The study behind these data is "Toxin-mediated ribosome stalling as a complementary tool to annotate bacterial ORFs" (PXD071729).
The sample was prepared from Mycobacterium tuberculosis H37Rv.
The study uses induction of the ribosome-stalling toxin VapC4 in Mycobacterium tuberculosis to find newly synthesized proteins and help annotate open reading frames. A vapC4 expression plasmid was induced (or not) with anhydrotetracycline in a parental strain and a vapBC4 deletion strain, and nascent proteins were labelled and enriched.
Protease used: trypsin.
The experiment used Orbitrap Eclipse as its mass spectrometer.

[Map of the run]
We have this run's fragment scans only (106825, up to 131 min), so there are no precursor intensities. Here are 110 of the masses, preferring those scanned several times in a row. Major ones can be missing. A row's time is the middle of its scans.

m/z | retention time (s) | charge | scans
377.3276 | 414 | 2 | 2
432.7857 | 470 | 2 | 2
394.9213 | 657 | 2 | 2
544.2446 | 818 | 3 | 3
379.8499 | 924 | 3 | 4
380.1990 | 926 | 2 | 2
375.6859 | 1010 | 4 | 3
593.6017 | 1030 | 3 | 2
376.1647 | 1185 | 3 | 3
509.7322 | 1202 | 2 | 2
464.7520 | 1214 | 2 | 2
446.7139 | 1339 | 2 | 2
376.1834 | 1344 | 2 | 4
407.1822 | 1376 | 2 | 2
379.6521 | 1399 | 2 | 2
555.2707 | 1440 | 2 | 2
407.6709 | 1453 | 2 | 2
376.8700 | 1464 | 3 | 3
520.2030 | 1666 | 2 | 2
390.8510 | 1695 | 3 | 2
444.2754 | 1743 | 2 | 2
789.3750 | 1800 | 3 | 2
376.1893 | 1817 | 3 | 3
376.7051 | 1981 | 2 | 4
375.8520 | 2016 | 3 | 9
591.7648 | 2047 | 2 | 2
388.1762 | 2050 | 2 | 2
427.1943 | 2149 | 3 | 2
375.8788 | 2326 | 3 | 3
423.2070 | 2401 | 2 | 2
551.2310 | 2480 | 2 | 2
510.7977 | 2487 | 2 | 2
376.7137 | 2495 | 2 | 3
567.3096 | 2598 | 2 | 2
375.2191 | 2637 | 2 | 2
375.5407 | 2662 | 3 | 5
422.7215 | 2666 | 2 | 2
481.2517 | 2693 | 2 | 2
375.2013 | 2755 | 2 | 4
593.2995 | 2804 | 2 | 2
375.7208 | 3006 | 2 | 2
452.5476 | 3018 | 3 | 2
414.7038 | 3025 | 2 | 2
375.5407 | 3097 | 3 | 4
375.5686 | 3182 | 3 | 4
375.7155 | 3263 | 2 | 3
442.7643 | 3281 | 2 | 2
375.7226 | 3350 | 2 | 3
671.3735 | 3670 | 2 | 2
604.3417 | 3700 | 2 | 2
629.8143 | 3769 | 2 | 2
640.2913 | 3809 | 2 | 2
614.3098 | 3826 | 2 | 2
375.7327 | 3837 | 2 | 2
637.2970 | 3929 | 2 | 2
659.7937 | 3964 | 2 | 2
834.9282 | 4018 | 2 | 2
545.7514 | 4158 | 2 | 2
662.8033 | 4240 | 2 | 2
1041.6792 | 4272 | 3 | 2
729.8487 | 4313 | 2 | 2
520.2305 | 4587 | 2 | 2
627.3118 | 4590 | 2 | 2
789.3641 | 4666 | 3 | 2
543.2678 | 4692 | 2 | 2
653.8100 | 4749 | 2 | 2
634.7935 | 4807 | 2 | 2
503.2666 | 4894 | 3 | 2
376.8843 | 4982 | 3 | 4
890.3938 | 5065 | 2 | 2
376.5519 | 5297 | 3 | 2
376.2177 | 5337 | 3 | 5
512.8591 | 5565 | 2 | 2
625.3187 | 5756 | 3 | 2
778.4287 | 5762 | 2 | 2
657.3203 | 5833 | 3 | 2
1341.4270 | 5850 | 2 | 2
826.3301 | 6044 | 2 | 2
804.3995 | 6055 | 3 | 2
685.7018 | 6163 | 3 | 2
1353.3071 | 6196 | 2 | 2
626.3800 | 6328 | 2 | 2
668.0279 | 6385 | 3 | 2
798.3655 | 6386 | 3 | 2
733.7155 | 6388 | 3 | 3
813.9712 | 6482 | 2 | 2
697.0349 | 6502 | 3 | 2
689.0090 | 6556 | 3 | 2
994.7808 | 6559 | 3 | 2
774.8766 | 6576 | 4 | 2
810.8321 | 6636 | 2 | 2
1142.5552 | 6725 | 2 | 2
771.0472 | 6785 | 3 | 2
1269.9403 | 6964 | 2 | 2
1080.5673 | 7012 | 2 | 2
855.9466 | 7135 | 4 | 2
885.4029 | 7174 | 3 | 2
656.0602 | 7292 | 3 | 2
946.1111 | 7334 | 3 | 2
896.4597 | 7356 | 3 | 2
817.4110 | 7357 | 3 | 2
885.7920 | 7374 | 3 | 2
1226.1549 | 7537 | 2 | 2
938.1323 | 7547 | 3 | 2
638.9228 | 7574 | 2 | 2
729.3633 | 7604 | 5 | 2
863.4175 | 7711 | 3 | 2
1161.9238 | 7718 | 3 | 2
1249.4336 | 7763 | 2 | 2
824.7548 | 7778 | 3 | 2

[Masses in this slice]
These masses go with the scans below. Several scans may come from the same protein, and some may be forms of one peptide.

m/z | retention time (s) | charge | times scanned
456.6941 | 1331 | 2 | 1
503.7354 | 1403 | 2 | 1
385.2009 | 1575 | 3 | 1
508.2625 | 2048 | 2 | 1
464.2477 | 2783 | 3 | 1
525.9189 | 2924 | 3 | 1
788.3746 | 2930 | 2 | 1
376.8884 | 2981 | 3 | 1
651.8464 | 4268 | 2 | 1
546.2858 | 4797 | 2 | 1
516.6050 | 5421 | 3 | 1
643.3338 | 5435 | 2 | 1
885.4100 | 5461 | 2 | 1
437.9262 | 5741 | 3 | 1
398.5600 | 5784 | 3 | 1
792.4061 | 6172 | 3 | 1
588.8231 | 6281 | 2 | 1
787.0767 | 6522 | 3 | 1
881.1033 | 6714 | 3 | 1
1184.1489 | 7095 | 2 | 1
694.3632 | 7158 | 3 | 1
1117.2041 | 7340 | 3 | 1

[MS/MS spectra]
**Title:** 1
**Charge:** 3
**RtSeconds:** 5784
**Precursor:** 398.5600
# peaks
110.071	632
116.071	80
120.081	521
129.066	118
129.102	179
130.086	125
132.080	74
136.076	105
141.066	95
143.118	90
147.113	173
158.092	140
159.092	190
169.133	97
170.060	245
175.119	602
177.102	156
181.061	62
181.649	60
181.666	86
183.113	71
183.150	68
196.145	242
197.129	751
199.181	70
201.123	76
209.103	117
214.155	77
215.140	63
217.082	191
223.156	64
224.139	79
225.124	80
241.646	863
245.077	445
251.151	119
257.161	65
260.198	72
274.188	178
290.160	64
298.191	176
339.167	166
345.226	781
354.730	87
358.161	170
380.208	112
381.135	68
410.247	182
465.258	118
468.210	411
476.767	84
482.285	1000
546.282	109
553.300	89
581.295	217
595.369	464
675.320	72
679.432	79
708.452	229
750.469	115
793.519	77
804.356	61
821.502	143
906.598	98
Putative peptide: QLDELLHAVR, 0.99
Protein: Alanine racemase (alr, P9WQA9)
Peaks accounted for:
mz,ion
482.285,y4
241.646,y4++
345.226,y3
110.071,Imm-H
175.119,y1
595.369,y5
245.077,int(DE)
468.210,b4-H2O
708.452,y6
581.295,b5-H2O
217.082,int(DE-CO)
410.247,y7-H2O++
274.188,y2
298.191,y5++
358.161,int(LDE)
339.167,b3-H2O
158.092,y1-NH3
251.151,int(LH)
465.258,y4-NH3
209.103,int(HA)
354.730,y6++
476.767,y8++
225.124,b2-NH3
224.139,b2-H2O
214.155,a2
257.161,y2-NH3
223.156,int(LH-CO)

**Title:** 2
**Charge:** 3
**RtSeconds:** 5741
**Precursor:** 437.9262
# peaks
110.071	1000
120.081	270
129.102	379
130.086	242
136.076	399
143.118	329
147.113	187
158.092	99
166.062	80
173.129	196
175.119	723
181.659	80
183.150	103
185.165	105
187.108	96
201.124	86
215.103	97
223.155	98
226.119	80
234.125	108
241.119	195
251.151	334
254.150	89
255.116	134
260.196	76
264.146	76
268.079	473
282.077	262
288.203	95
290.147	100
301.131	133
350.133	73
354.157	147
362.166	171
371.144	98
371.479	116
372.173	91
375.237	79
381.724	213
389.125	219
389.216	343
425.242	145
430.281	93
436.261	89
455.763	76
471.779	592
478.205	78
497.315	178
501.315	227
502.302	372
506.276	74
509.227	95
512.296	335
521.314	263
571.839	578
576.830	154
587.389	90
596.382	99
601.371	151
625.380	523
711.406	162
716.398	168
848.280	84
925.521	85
Putative peptide: TGKPLVDVIVDR, 0.99
Protein: 6-phosphogluconate dehydrogenase, decarboxylating (gnd1, Q79FJ2)
Peaks accounted for:
mz,ion
175.119,y1
502.302,y4
389.216,y3
497.315,b5
716.398,y6
711.406,b7
601.371,y5
290.147,y2
596.382,b6
158.092,y1-NH3

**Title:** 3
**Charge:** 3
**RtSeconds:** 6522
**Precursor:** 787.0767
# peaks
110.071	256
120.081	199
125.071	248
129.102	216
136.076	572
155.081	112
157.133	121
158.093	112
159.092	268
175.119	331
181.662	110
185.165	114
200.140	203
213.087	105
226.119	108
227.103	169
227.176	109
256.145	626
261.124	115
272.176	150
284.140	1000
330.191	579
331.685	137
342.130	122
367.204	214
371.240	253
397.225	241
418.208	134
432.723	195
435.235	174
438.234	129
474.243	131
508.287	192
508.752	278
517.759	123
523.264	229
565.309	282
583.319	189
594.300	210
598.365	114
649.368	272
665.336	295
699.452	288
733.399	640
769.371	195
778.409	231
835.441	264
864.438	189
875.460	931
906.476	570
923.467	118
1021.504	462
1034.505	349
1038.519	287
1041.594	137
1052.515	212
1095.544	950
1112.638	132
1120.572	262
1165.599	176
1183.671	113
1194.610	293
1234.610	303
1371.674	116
Putative peptide: HGTVIGPAMTSLVGYPELTPYR, 0.99
Protein: Possible carboxylase (Rv1722, P71980)
Peaks accounted for:
mz,ion
1095.544,y9
875.460,y7
733.399,b8
136.076,Imm-Y
1021.504,y8-NH3
1034.505,b11-H2O
175.119,y1
1194.610,y10
1038.519,y8
565.309,b6
649.368,y5
110.071,Imm-H
778.409,y6
367.204,b8++
1052.515,b11
432.723,b9++
508.287,b5
864.438,b9
1165.599,b12
435.235,y3
227.103,int(PE)
331.685,b7++
418.208,y3-NH3
474.243,b10-H2O++
438.234,y7++
517.759,b11-H2O++
261.124,int(YP)
155.081,int(GP)
158.093,y1-NH3
226.119,int(GPA)

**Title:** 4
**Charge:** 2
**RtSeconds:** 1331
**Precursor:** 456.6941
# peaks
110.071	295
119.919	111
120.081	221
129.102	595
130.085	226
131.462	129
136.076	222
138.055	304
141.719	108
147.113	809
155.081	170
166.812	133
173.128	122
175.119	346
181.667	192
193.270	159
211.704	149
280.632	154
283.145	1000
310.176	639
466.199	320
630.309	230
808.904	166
Putative peptide: none found

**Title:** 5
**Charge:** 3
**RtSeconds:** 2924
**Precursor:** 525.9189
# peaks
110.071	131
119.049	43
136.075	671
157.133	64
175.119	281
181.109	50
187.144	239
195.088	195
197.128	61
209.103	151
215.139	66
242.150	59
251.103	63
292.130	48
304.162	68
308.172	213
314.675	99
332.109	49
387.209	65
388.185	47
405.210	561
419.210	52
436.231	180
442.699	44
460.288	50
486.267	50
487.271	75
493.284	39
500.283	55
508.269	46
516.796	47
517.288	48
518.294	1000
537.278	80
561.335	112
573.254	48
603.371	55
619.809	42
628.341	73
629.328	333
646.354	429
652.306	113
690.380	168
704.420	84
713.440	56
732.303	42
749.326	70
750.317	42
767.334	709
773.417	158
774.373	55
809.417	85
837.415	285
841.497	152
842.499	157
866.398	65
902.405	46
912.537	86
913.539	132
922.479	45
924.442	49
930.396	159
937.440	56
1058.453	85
Putative peptide: GHLQTDDYQLTER, 0.99
Protein: Possible carboxylase (Rv1722, P71980)
Peaks accounted for:
mz,ion
518.294,y4
767.334,b7
136.075,Imm-Y
405.210,y3
646.354,y5
629.328,y5-NH3
175.119,y1
187.144,int(LT-CO)
308.172,b3
195.088,b2
436.231,b4
930.396,b8
110.071,Imm-H
652.306,b6
314.675,y5-H2O++
1058.453,b9
809.417,y6
537.278,b5
628.341,y5-H2O
749.326,b7-H2O
304.162,y2
215.139,int(LT)
197.128,int(LT-H2O)
242.150,int(LQ)
500.283,y4-H2O
332.109,int(TDD)
924.442,y7
292.130,int(YQ)
388.185,y3-NH3
902.405,a8

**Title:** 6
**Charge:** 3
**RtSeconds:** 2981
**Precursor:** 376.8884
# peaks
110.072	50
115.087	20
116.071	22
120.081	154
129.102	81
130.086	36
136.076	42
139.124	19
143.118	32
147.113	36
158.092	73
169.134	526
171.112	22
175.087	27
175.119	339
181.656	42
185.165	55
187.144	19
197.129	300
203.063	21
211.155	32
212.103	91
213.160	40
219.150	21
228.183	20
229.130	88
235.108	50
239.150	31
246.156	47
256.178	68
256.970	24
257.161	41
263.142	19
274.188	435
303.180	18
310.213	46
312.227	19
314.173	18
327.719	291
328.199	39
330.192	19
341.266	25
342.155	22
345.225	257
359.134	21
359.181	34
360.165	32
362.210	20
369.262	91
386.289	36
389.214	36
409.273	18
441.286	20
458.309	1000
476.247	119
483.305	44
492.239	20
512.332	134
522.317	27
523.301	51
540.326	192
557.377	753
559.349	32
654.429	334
Putative peptide: RVLNGLSDVR, 0.99
Protein: Possible carboxylase (Rv1722, P71980)
Peaks accounted for:
mz,ion
274.188,y2
175.119,y1
540.326,b5
120.081,b2-NH3++
512.332,a5
476.247,y4
369.262,b3
158.092,y1-NH3
256.178,b2
523.301,b5-NH3
483.305,b4
257.161,y2-NH3
389.214,y3
239.150,b2-NH3
522.317,b5-H2O
341.266,a3
228.183,a2
362.210,b7-NH3++
Probable co-eluting peptide: VPVIVAR, charge 2, m/z 377.25; its peaks: b2 197.129, y2 246.156, y3 345.225, y4 458.309, y5 557.377, y6 654.429

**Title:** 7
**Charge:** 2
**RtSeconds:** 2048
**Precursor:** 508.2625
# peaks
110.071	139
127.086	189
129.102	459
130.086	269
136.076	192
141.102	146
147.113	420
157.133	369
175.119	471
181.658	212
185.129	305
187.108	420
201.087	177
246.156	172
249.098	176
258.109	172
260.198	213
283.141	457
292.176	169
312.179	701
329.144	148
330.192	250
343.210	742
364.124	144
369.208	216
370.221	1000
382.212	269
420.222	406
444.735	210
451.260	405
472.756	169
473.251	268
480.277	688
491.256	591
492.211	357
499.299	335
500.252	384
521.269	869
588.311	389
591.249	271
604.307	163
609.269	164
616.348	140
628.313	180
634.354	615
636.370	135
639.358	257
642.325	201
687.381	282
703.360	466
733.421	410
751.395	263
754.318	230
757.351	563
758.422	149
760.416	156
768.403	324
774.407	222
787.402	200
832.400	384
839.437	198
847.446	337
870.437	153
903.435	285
Putative peptide: AGEAVQDVAR, 0.90
Protein: PE family immunomodulator PE35 (PE35, P9WIG7)
Peaks accounted for:
mz,ion
175.119,y1
588.311,y5
687.381,y6
258.109,b3
246.156,y2
870.437,y8-NH3
758.422,y7
329.144,b4

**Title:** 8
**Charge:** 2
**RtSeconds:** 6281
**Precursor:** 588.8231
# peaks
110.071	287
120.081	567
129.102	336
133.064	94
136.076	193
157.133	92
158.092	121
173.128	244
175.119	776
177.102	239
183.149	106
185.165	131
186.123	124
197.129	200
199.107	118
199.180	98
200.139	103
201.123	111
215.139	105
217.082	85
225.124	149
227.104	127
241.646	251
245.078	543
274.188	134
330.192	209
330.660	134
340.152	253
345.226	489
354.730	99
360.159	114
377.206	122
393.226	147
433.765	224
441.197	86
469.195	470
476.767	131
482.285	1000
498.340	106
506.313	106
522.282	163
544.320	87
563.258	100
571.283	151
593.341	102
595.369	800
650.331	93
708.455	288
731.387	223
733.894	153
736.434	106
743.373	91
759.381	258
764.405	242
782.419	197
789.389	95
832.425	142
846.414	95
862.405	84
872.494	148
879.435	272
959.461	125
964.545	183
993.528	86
Against scan 1, this peptide measures about 17.03 Da lighter. Shared peaks include scan 1's y1, y2, y3, y4, y5, y6, y6++ and y8++.
Putative peptide: (pyro)-QLDELLHAVR, 0.99
Protein: Alanine racemase (alr, P9WQA9)
Peaks accounted for:
mz,ion
482.285,y4
595.369,y5
175.119,y1
245.078,int(DE)
345.226,y3
469.195,b4
708.455,y6
110.071,Imm-H
340.152,b3
197.129,a2
225.124,b2
832.425,b7
274.188,y2
476.767,y8++
158.092,y1-NH3
354.730,y6++
441.197,a4
217.082,int(DE-CO)

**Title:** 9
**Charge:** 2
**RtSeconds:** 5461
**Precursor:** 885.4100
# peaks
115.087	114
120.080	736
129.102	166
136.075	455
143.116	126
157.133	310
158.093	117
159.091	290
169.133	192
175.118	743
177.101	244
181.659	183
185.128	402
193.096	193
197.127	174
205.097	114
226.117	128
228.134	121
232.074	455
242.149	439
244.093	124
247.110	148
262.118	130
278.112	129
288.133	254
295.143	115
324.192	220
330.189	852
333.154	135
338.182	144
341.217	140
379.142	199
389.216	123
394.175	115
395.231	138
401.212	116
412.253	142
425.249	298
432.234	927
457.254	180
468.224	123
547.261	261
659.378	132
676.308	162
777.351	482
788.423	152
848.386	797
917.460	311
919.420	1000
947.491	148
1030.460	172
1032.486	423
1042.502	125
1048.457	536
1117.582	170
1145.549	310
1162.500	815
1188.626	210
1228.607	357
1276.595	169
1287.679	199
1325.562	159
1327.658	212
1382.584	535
Putative peptide: AC(cam)FVM(ox)LDEETQALAR, 0.90
Protein: Possible carboxylase (Rv1722, P71980)
Peaks accounted for:
mz,ion
175.118,y1
120.080,Imm-F
232.074,b2
1032.486,y9
1228.607,y11-CH4SO
917.460,y8
379.142,b3
788.423,y7
659.378,y6
158.093,y1-NH3
Probable co-eluting peptide: IAGFGYNEAATEDAWR, charge 2, m/z 885.91; its peaks: b2 185.128, b3 242.149, b4 389.216, y3 432.234, y4 547.261, y6 777.351, y7 848.386, y8 919.420, y9 1048.457, y10 1162.500, y11 1325.562, y12 1382.584

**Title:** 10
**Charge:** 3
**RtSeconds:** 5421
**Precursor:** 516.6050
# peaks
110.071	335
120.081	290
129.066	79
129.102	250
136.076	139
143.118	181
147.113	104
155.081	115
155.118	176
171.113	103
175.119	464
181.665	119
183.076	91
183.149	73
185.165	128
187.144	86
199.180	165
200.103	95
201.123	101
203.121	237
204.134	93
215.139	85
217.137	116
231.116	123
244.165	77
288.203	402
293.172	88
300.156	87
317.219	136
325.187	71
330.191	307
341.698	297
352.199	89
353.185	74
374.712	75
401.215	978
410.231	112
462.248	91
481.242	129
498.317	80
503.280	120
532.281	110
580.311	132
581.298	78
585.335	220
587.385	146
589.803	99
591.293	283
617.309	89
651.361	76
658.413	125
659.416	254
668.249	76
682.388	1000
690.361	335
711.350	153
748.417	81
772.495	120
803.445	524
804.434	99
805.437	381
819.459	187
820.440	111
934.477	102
Putative peptide: QAGLEVMHPPAELR, 0.99
Protein: Possible carboxylase (Rv1722, P71980)
Peaks accounted for:
mz,ion
682.388,y6
175.119,y1
288.203,y2
110.071,Imm-H
341.698,y6++
203.121,int(VM-CO)
585.335,y5
143.118,int(GL-CO)
711.350,b7-H2O
580.311,b6-H2O
481.242,b5-H2O
231.116,int(VM)
410.231,y7++
171.113,int(GL)
589.803,y10++
200.103,b2
183.076,b2-NH3
352.199,b4-H2O
293.172,y5++
300.156,int(GLE)
129.066,int(AG)
581.298,b6-NH3
353.185,b4-NH3

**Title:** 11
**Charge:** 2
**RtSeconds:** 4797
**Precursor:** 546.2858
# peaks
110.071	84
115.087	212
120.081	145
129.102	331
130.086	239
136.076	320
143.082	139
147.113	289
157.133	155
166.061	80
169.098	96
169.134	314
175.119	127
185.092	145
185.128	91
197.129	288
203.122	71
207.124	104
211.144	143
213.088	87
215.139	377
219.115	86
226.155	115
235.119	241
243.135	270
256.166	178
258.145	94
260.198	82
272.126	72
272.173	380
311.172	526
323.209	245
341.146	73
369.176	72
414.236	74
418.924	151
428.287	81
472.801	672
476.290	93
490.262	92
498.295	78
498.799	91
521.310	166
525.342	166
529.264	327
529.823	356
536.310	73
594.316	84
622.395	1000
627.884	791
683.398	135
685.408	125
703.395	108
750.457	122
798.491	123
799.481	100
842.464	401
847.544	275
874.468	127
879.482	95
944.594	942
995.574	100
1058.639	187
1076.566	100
Putative peptide: DPETLEFIK, 0.90
Protein: Possible carboxylase (Rv1722, P71980)
Peaks accounted for:
mz,ion
129.102,y1-H2O
147.113,y1
130.086,y1-NH3
120.081,Imm-F
185.092,a2
879.482,y7
213.088,b2
260.198,y2
536.310,y4
Probable co-eluting peptide: AALEPVNPPKPPPAIK, charge 3, m/z 546.99; its peaks: b2 143.082, b3 256.166, y4 428.287, y5 525.342, y6 622.395, y8 847.544, y9 944.594, y10 1058.639

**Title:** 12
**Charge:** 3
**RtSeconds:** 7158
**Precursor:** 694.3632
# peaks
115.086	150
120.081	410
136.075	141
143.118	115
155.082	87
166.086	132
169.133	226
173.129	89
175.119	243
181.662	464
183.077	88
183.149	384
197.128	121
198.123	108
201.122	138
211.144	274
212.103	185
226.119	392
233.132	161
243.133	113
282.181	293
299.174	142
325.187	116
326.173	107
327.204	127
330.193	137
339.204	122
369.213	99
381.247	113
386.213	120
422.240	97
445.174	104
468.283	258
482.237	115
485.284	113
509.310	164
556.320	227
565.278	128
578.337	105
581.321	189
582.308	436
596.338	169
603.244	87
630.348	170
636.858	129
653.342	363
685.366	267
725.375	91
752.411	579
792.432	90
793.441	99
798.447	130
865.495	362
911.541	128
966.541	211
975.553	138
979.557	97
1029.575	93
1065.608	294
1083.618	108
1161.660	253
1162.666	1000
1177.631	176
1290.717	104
Putative peptide: EAFDASPNLASLIVAPYFR, 0.90
Protein: 6-phosphogluconate dehydrogenase, decarboxylating (gnd1, Q79FJ2)
Peaks accounted for:
mz,ion
752.411,y6
582.308,y4
120.081,Imm-F
653.342,y5
865.495,y7
1065.608,y9
175.119,y1
596.338,int(PNLASL)
299.174,int(NLA)
136.075,Imm-Y
565.278,y4-NH3
325.187,int(PNL)
381.247,int(IVAP)
243.133,y3++
445.174,b4-H2O
183.077,b2-H2O
603.244,b6-H2O

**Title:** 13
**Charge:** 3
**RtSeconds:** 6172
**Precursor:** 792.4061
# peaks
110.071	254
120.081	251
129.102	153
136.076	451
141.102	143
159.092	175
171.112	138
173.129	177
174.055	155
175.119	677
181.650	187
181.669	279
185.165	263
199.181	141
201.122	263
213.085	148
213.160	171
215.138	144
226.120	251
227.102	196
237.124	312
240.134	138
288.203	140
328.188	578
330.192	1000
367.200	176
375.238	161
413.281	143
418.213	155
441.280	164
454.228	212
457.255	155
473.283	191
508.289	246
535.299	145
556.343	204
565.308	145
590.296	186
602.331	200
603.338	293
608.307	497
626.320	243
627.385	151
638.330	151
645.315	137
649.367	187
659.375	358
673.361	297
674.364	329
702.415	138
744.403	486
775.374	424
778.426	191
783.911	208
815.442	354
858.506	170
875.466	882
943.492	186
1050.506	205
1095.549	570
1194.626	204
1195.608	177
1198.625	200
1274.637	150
Against scan 3, this peptide measures about 15.99 Da heavier. Shared peaks include scan 3's b5, b6, b8++, y1, y5, y7, y9 and y10.
Putative peptide: HGTVIGPAM(ox)TSLVGYPELTPYR, 0.90
Protein: Possible carboxylase (Rv1722, P71980)
Peaks accounted for:
mz,ion
875.466,y7
175.119,y1
1095.549,y9
136.076,Imm-Y
110.071,Imm-H
226.120,int(GPA)
508.289,b5
1050.506,b11-H2O
1194.626,y10
649.367,y5
367.200,b8++
418.213,y3-NH3
565.308,b6

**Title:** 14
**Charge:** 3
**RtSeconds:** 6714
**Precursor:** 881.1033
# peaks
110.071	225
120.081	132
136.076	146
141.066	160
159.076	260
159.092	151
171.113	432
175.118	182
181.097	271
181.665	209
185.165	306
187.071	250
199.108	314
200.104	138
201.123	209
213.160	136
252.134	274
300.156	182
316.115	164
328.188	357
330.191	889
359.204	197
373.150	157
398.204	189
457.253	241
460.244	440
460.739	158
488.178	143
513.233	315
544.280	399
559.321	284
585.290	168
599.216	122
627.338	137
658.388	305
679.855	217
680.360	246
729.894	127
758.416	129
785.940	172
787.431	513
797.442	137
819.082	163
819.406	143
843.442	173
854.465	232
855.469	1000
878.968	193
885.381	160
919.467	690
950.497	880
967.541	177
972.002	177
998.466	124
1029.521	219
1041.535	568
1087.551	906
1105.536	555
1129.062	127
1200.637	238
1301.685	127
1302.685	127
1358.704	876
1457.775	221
Putative peptide: GEPTAQDWADLVGTIHYEVVTSPR, 0.99
Protein: Alanine racemase (alr, P9WQA9)
Peaks accounted for:
mz,ion
1087.551,y9
950.497,y8
1358.704,y12
787.431,y7
171.113,int(PT-CO)
544.280,y9++
328.188,int(DLV)
513.233,int(PTAQD)
199.108,int(PT)
185.165,int(LV-CO)
658.388,y6
559.321,y5
181.097,int(PT-H2O)
159.076,a2
187.071,b2
680.360,y12++ iso1
1200.637,y10
110.071,Imm-H
1457.775,y13
1029.521,y18++
679.855,y12++
201.123,int(VT)
359.204,y3
878.968,y16++
398.204,int(PTAQ)
300.156,int(ADL)
175.118,y1
972.002,y17++
843.442,y15++
785.940,y14++
819.082,y22+++
885.381,b8
373.150,int(DWA)
159.092,Imm-W
136.076,Imm-Y
488.178,int(DWAD)
200.104,int(AQ)
213.160,int(LV)
1129.062,y20++
1302.685,y11 iso1
1301.685,y11

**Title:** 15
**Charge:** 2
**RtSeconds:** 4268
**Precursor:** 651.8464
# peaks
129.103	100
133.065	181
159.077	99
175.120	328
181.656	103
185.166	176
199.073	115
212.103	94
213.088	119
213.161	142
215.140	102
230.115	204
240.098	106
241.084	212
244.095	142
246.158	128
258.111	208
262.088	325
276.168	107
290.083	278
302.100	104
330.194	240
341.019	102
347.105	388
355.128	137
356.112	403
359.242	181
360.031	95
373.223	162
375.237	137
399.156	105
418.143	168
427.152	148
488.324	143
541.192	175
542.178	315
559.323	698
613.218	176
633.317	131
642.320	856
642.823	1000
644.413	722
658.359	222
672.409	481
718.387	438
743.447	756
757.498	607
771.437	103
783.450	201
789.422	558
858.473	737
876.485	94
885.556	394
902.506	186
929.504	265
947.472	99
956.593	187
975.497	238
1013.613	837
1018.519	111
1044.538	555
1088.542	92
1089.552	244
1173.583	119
Putative peptide: C(cam)EGAQLGVLVTR, 0.99
Protein: Possible carboxylase (Rv1722, P71980)
Peaks accounted for:
mz,ion
1013.613,y10
644.413,y6
757.498,y7
885.556,y8
347.105,b3
175.120,y1
262.088,a2
290.083,b2
956.593,y9
418.143,b4
488.324,y4
375.237,y3
276.168,y2
Probable co-eluting peptide: QEDADALAEIAR, charge 2, m/z 651.32; its peaks: y2 246.158, b2 258.111, y3 359.242, y5 559.323, y6 672.409, y7 743.447, y8 858.473, y9 929.504, y10 1044.538, y11 1173.583

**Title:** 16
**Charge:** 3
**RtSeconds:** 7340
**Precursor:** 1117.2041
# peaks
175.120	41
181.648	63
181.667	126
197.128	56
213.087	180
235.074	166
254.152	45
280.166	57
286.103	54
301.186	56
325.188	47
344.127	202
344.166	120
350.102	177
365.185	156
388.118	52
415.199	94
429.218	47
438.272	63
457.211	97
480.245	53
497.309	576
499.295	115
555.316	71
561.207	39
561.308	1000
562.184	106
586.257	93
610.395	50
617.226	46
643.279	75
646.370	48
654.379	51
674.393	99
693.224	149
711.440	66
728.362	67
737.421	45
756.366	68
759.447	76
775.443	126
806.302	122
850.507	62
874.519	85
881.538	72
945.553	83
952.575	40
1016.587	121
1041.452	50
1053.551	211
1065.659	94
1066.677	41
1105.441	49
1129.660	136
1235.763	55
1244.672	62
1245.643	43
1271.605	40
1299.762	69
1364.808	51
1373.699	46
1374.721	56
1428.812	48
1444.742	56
Putative peptide: IC(cam)MDQFM(ox)VDLGPGPLDVAEGDEAILFGPGIR with an M+1 precursor, 0.30 / IC(cam)M(ox)DQFMVDLGPGPLDVAEGDEAILFGPGIR with an M+1 precursor, 0.30 / none of these, 0.40
The peaks do not settle the modification site.
Protein: Alanine racemase (alr, P9WQA9), if the peptide is right
Peaks accounted for (first sequence):
mz,ion
499.295,y5
759.447,y7
1244.672,y12
1444.742,y14
646.370,y6
1373.699,y13
175.120,y1

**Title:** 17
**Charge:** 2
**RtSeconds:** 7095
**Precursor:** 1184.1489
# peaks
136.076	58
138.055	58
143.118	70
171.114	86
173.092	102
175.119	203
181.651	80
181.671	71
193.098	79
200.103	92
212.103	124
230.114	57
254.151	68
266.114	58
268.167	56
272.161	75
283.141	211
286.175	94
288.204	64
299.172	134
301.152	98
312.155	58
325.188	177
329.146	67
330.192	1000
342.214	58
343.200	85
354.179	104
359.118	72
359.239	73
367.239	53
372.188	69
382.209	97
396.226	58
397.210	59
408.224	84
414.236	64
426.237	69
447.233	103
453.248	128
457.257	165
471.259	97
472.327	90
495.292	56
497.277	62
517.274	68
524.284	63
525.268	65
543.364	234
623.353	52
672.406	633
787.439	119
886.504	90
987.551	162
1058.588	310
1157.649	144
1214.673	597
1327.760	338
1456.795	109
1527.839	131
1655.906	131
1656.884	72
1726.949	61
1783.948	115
Putative peptide: VAQTALGAGAAELGVATVDEALALR, 0.99
Protein: Alanine racemase (alr, P9WQA9)
Peaks accounted for:
mz,ion
672.406,y6
1214.673,y12
1327.760,y13
1058.588,y10
543.364,y5
283.141,int(AQT-H2O)
175.119,y1
987.551,y9
1157.649,y11
299.172,b3
1655.906,y17
1527.839,y15
453.248,b5-H2O
212.103,int(QT-H2O)
787.439,y7
1783.948,y19
1456.795,y14
173.092,int(TA)
301.152,int(AQT)
471.259,b5
382.209,b4-H2O
286.175,int(TAL)
200.103,int(AQ)
886.504,y8
472.327,y4
171.114,b2
343.200,int(TALG)
272.161,int(VAT)
359.239,y3
143.118,a2
372.188,int(AQTA)
254.151,int(VAT-H2O)
329.146,int(GAAE)
288.204,y2
414.236,int(QTAL)
1726.949,y18
342.214,y3-NH3
230.114,int(QT)
268.167,int(TAL-H2O)
623.353,b7-H2O

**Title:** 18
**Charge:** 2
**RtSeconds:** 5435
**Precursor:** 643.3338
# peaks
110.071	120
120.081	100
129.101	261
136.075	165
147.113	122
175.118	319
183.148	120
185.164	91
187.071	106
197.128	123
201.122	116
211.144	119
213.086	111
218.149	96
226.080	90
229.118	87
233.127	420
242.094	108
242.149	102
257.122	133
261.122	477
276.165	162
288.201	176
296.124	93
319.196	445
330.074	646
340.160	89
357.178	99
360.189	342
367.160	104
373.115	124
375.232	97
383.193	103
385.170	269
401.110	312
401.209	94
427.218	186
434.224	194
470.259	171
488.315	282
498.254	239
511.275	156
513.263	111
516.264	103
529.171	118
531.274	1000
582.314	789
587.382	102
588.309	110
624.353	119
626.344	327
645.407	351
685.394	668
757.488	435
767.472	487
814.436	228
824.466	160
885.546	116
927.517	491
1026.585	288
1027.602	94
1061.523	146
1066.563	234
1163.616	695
Against scan 15, the neutral mass is about 17.03 Da lighter. The peaks in common include scan 15's y1, y2, y3, y4, y7 and y8. Moved by the same mass: scan 15's b3 to 330.074, b4 to 401.110.
Putative peptide: C(pyrocam)EGAQLGVLVTR, 0.70 / none of these, 0.30
Protein: Possible carboxylase (Rv1722, P71980), if the peptide is right
Peaks accounted for:
mz,ion
330.074,b3
757.488,y7
175.118,y1
401.110,b4
488.315,y4
276.165,y2
373.115,a4
529.171,b5
885.546,y8
587.382,y5
375.232,y3

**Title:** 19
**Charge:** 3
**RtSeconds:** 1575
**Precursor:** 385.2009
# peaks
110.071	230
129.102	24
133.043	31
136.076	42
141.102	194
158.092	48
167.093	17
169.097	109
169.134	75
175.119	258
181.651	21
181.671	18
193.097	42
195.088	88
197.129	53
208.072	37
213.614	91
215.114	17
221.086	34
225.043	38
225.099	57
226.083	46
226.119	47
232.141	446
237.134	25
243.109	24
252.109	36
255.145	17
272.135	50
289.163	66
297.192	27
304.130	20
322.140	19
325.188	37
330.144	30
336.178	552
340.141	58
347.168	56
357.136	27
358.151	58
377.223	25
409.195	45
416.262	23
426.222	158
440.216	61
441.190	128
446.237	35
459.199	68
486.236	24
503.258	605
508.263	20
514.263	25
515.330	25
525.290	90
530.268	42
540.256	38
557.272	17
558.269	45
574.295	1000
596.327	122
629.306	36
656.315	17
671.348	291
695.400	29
Putative peptide: HGYTVAVHNR, 0.99
Protein: 6-phosphogluconate dehydrogenase, decarboxylating (gnd1, Q79FJ2)
Peaks accounted for:
mz,ion
175.119,y1
110.071,Imm-H
426.222,y3
441.190,b4-H2O
596.327,y5
213.614,y3++
525.290,y4
195.088,b2
459.199,b4
289.163,y2
358.151,b3
340.141,b3-H2O
272.135,y2-NH3
158.092,y1-NH3
558.269,b5
409.195,y3-NH3
136.076,Imm-Y
540.256,b5-H2O
629.306,b6
695.400,y6
304.130,int(GYT-H2O)
508.263,y4-NH3
322.140,int(GYT)
167.093,a2
Probable co-eluting peptide: VPAGVDGR, charge 2, m/z 385.71; its peaks: b2 197.129, y2 232.141, b4 325.188, y3 347.168, y4 446.237, y5 503.258, y6 574.295, y7 671.348

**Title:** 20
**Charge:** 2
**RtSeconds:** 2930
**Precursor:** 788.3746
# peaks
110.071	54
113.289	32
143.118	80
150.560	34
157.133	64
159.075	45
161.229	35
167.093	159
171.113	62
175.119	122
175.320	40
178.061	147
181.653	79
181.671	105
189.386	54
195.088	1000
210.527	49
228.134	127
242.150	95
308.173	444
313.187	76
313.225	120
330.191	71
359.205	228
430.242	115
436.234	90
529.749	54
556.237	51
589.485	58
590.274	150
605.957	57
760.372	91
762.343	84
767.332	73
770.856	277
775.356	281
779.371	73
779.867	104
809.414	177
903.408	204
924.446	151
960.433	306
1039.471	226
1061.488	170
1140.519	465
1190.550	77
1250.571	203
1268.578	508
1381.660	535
Same neutral mass as scan 5, at another charge and at about the same time. The peaks in common include scan 5's b2, b3, b4, b7, y1, y6 and y7.
Putative peptide: GHLQTDDYQLTER, 0.99
Protein: Possible carboxylase (Rv1722, P71980)
Peaks accounted for:
mz,ion
195.088,b2
1381.660,y11
1268.578,y10
1140.519,y9
308.173,b3
1039.471,y8
1250.571,y10-H2O
809.414,y6
167.093,a2
924.446,y7
175.119,y1
779.867,p-NH3++
242.150,int(LQ)
436.234,b4
779.371,p-H2O++
767.332,b7
110.071,Imm-H

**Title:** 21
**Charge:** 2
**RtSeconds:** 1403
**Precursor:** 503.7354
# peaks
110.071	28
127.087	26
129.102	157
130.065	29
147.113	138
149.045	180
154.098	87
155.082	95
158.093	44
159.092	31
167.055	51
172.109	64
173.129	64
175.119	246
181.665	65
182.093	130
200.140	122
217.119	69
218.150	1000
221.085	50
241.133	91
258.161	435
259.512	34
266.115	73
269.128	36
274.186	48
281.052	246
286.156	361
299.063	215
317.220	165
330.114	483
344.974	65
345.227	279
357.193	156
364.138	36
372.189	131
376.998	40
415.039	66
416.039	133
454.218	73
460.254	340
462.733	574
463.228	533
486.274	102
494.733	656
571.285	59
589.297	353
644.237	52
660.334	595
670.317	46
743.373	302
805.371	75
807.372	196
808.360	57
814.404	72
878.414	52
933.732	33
Putative peptide: QAM(ox)AEDAVR, 0.99
Protein: Alanine racemase (alr, P9WQA9)
Peaks accounted for:
mz,ion
494.733,p-H2O++
660.334,y6
330.114,b3-NH3
589.297,y5
460.254,y4
743.373,y7-CH4SO
345.227,y3
175.119,y1
807.372,y7
182.093,b2-H2O
172.109,a2
571.285,y5-H2O
878.414,y8
644.237,b6-H2O
274.186,y2
158.093,y1-NH3

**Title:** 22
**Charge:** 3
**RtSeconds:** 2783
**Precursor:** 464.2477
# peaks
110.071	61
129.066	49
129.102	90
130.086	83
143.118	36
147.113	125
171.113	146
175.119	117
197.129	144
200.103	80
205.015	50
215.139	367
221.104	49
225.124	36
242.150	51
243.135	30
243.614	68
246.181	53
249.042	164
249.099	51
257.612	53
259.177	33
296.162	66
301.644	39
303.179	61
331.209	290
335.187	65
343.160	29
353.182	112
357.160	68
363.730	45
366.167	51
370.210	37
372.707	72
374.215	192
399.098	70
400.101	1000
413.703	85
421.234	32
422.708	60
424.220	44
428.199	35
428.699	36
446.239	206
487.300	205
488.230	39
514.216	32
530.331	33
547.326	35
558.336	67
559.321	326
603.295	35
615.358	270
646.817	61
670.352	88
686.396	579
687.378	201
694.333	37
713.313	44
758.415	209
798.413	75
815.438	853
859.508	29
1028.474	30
Putative peptide: EHAGHAQLMAVVK, 0.90
Protein: Alanine racemase (alr, P9WQA9)
Peaks accounted for:
mz,ion
147.113,y1
129.102,y1-H2O
413.703,b8-H2O++
130.086,y1-NH3
357.160,b7-H2O++
110.071,Imm-H
422.708,b8++
257.612,b5-H2O++
246.181,y2
249.099,b2-H2O
366.167,b7++
713.313,b7-H2O
488.230,b9++
547.326,y5
514.216,b5-H2O
421.234,y12+++
1028.474,b10-H2O
859.508,y8

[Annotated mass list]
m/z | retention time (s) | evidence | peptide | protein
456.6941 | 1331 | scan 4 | unknown | -
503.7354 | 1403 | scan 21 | QAM(ox)AEDAVR | alr
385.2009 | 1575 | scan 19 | HGYTVAVHNR | gnd1
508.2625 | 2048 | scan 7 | AGEAVQDVAR | PE35
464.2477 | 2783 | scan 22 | EHAGHAQLMAVVK | alr
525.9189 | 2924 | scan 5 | GHLQTDDYQLTER | Possible carboxylase (P71980)
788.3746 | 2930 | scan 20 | GHLQTDDYQLTER | Possible carboxylase (P71980)
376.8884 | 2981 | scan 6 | RVLNGLSDVR | Possible carboxylase (P71980)
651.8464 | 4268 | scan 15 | C(cam)EGAQLGVLVTR | Possible carboxylase (P71980)
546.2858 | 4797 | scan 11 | DPETLEFIK | Possible carboxylase (P71980)
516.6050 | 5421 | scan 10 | QAGLEVMHPPAELR | Possible carboxylase (P71980)
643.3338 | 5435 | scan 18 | C(pyrocam)EGAQLGVLVTR (uncertain) | Possible carboxylase (P71980), if the peptide is right
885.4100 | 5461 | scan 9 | AC(cam)FVM(ox)LDEETQALAR | Possible carboxylase (P71980)
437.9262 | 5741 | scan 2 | TGKPLVDVIVDR | gnd1
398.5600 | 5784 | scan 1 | QLDELLHAVR | alr
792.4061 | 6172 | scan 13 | HGTVIGPAM(ox)TSLVGYPELTPYR | Possible carboxylase (P71980)
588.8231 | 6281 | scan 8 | (pyro)-QLDELLHAVR | alr
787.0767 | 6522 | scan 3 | HGTVIGPAMTSLVGYPELTPYR | Possible carboxylase (P71980)
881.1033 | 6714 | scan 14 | GEPTAQDWADLVGTIHYEVVTSPR | alr
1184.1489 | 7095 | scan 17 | VAQTALGAGAAELGVATVDEALALR | alr
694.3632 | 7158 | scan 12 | EAFDASPNLASLIVAPYFR | gnd1
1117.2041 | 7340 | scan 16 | IC(cam)MDQFM(ox)VDLGPGPLDVAEGDEAILFGPGIR with an M+1 precursor (only a guess) | alr, if the peptide is right

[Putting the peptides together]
- Scans 1, 8, 14, 17, 21 and 22: 5 peptides of Alanine racemase (alr, P9WQA9). These scans cover residues 30-42, 53-77, 113-122, 157-165 and 348-371 of its 384 residues. Scan 16 may belong here too.
- Scans 2, 12 and 19: 3 peptides of 6-phosphogluconate dehydrogenase, decarboxylating (gnd1, Q79FJ2). These scans cover residues 32-41, 255-266 and 386-404 of its 485 residues.
- Scans 3, 5, 6, 9, 10, 11, 13, 15 and 20: 7 peptides of Possible carboxylase (Rv1722, P71980). These scans cover residues 14-23, 93-101, 109-137, 239-260 and 439-463 of its 494 residues. Scan 18 may belong here too.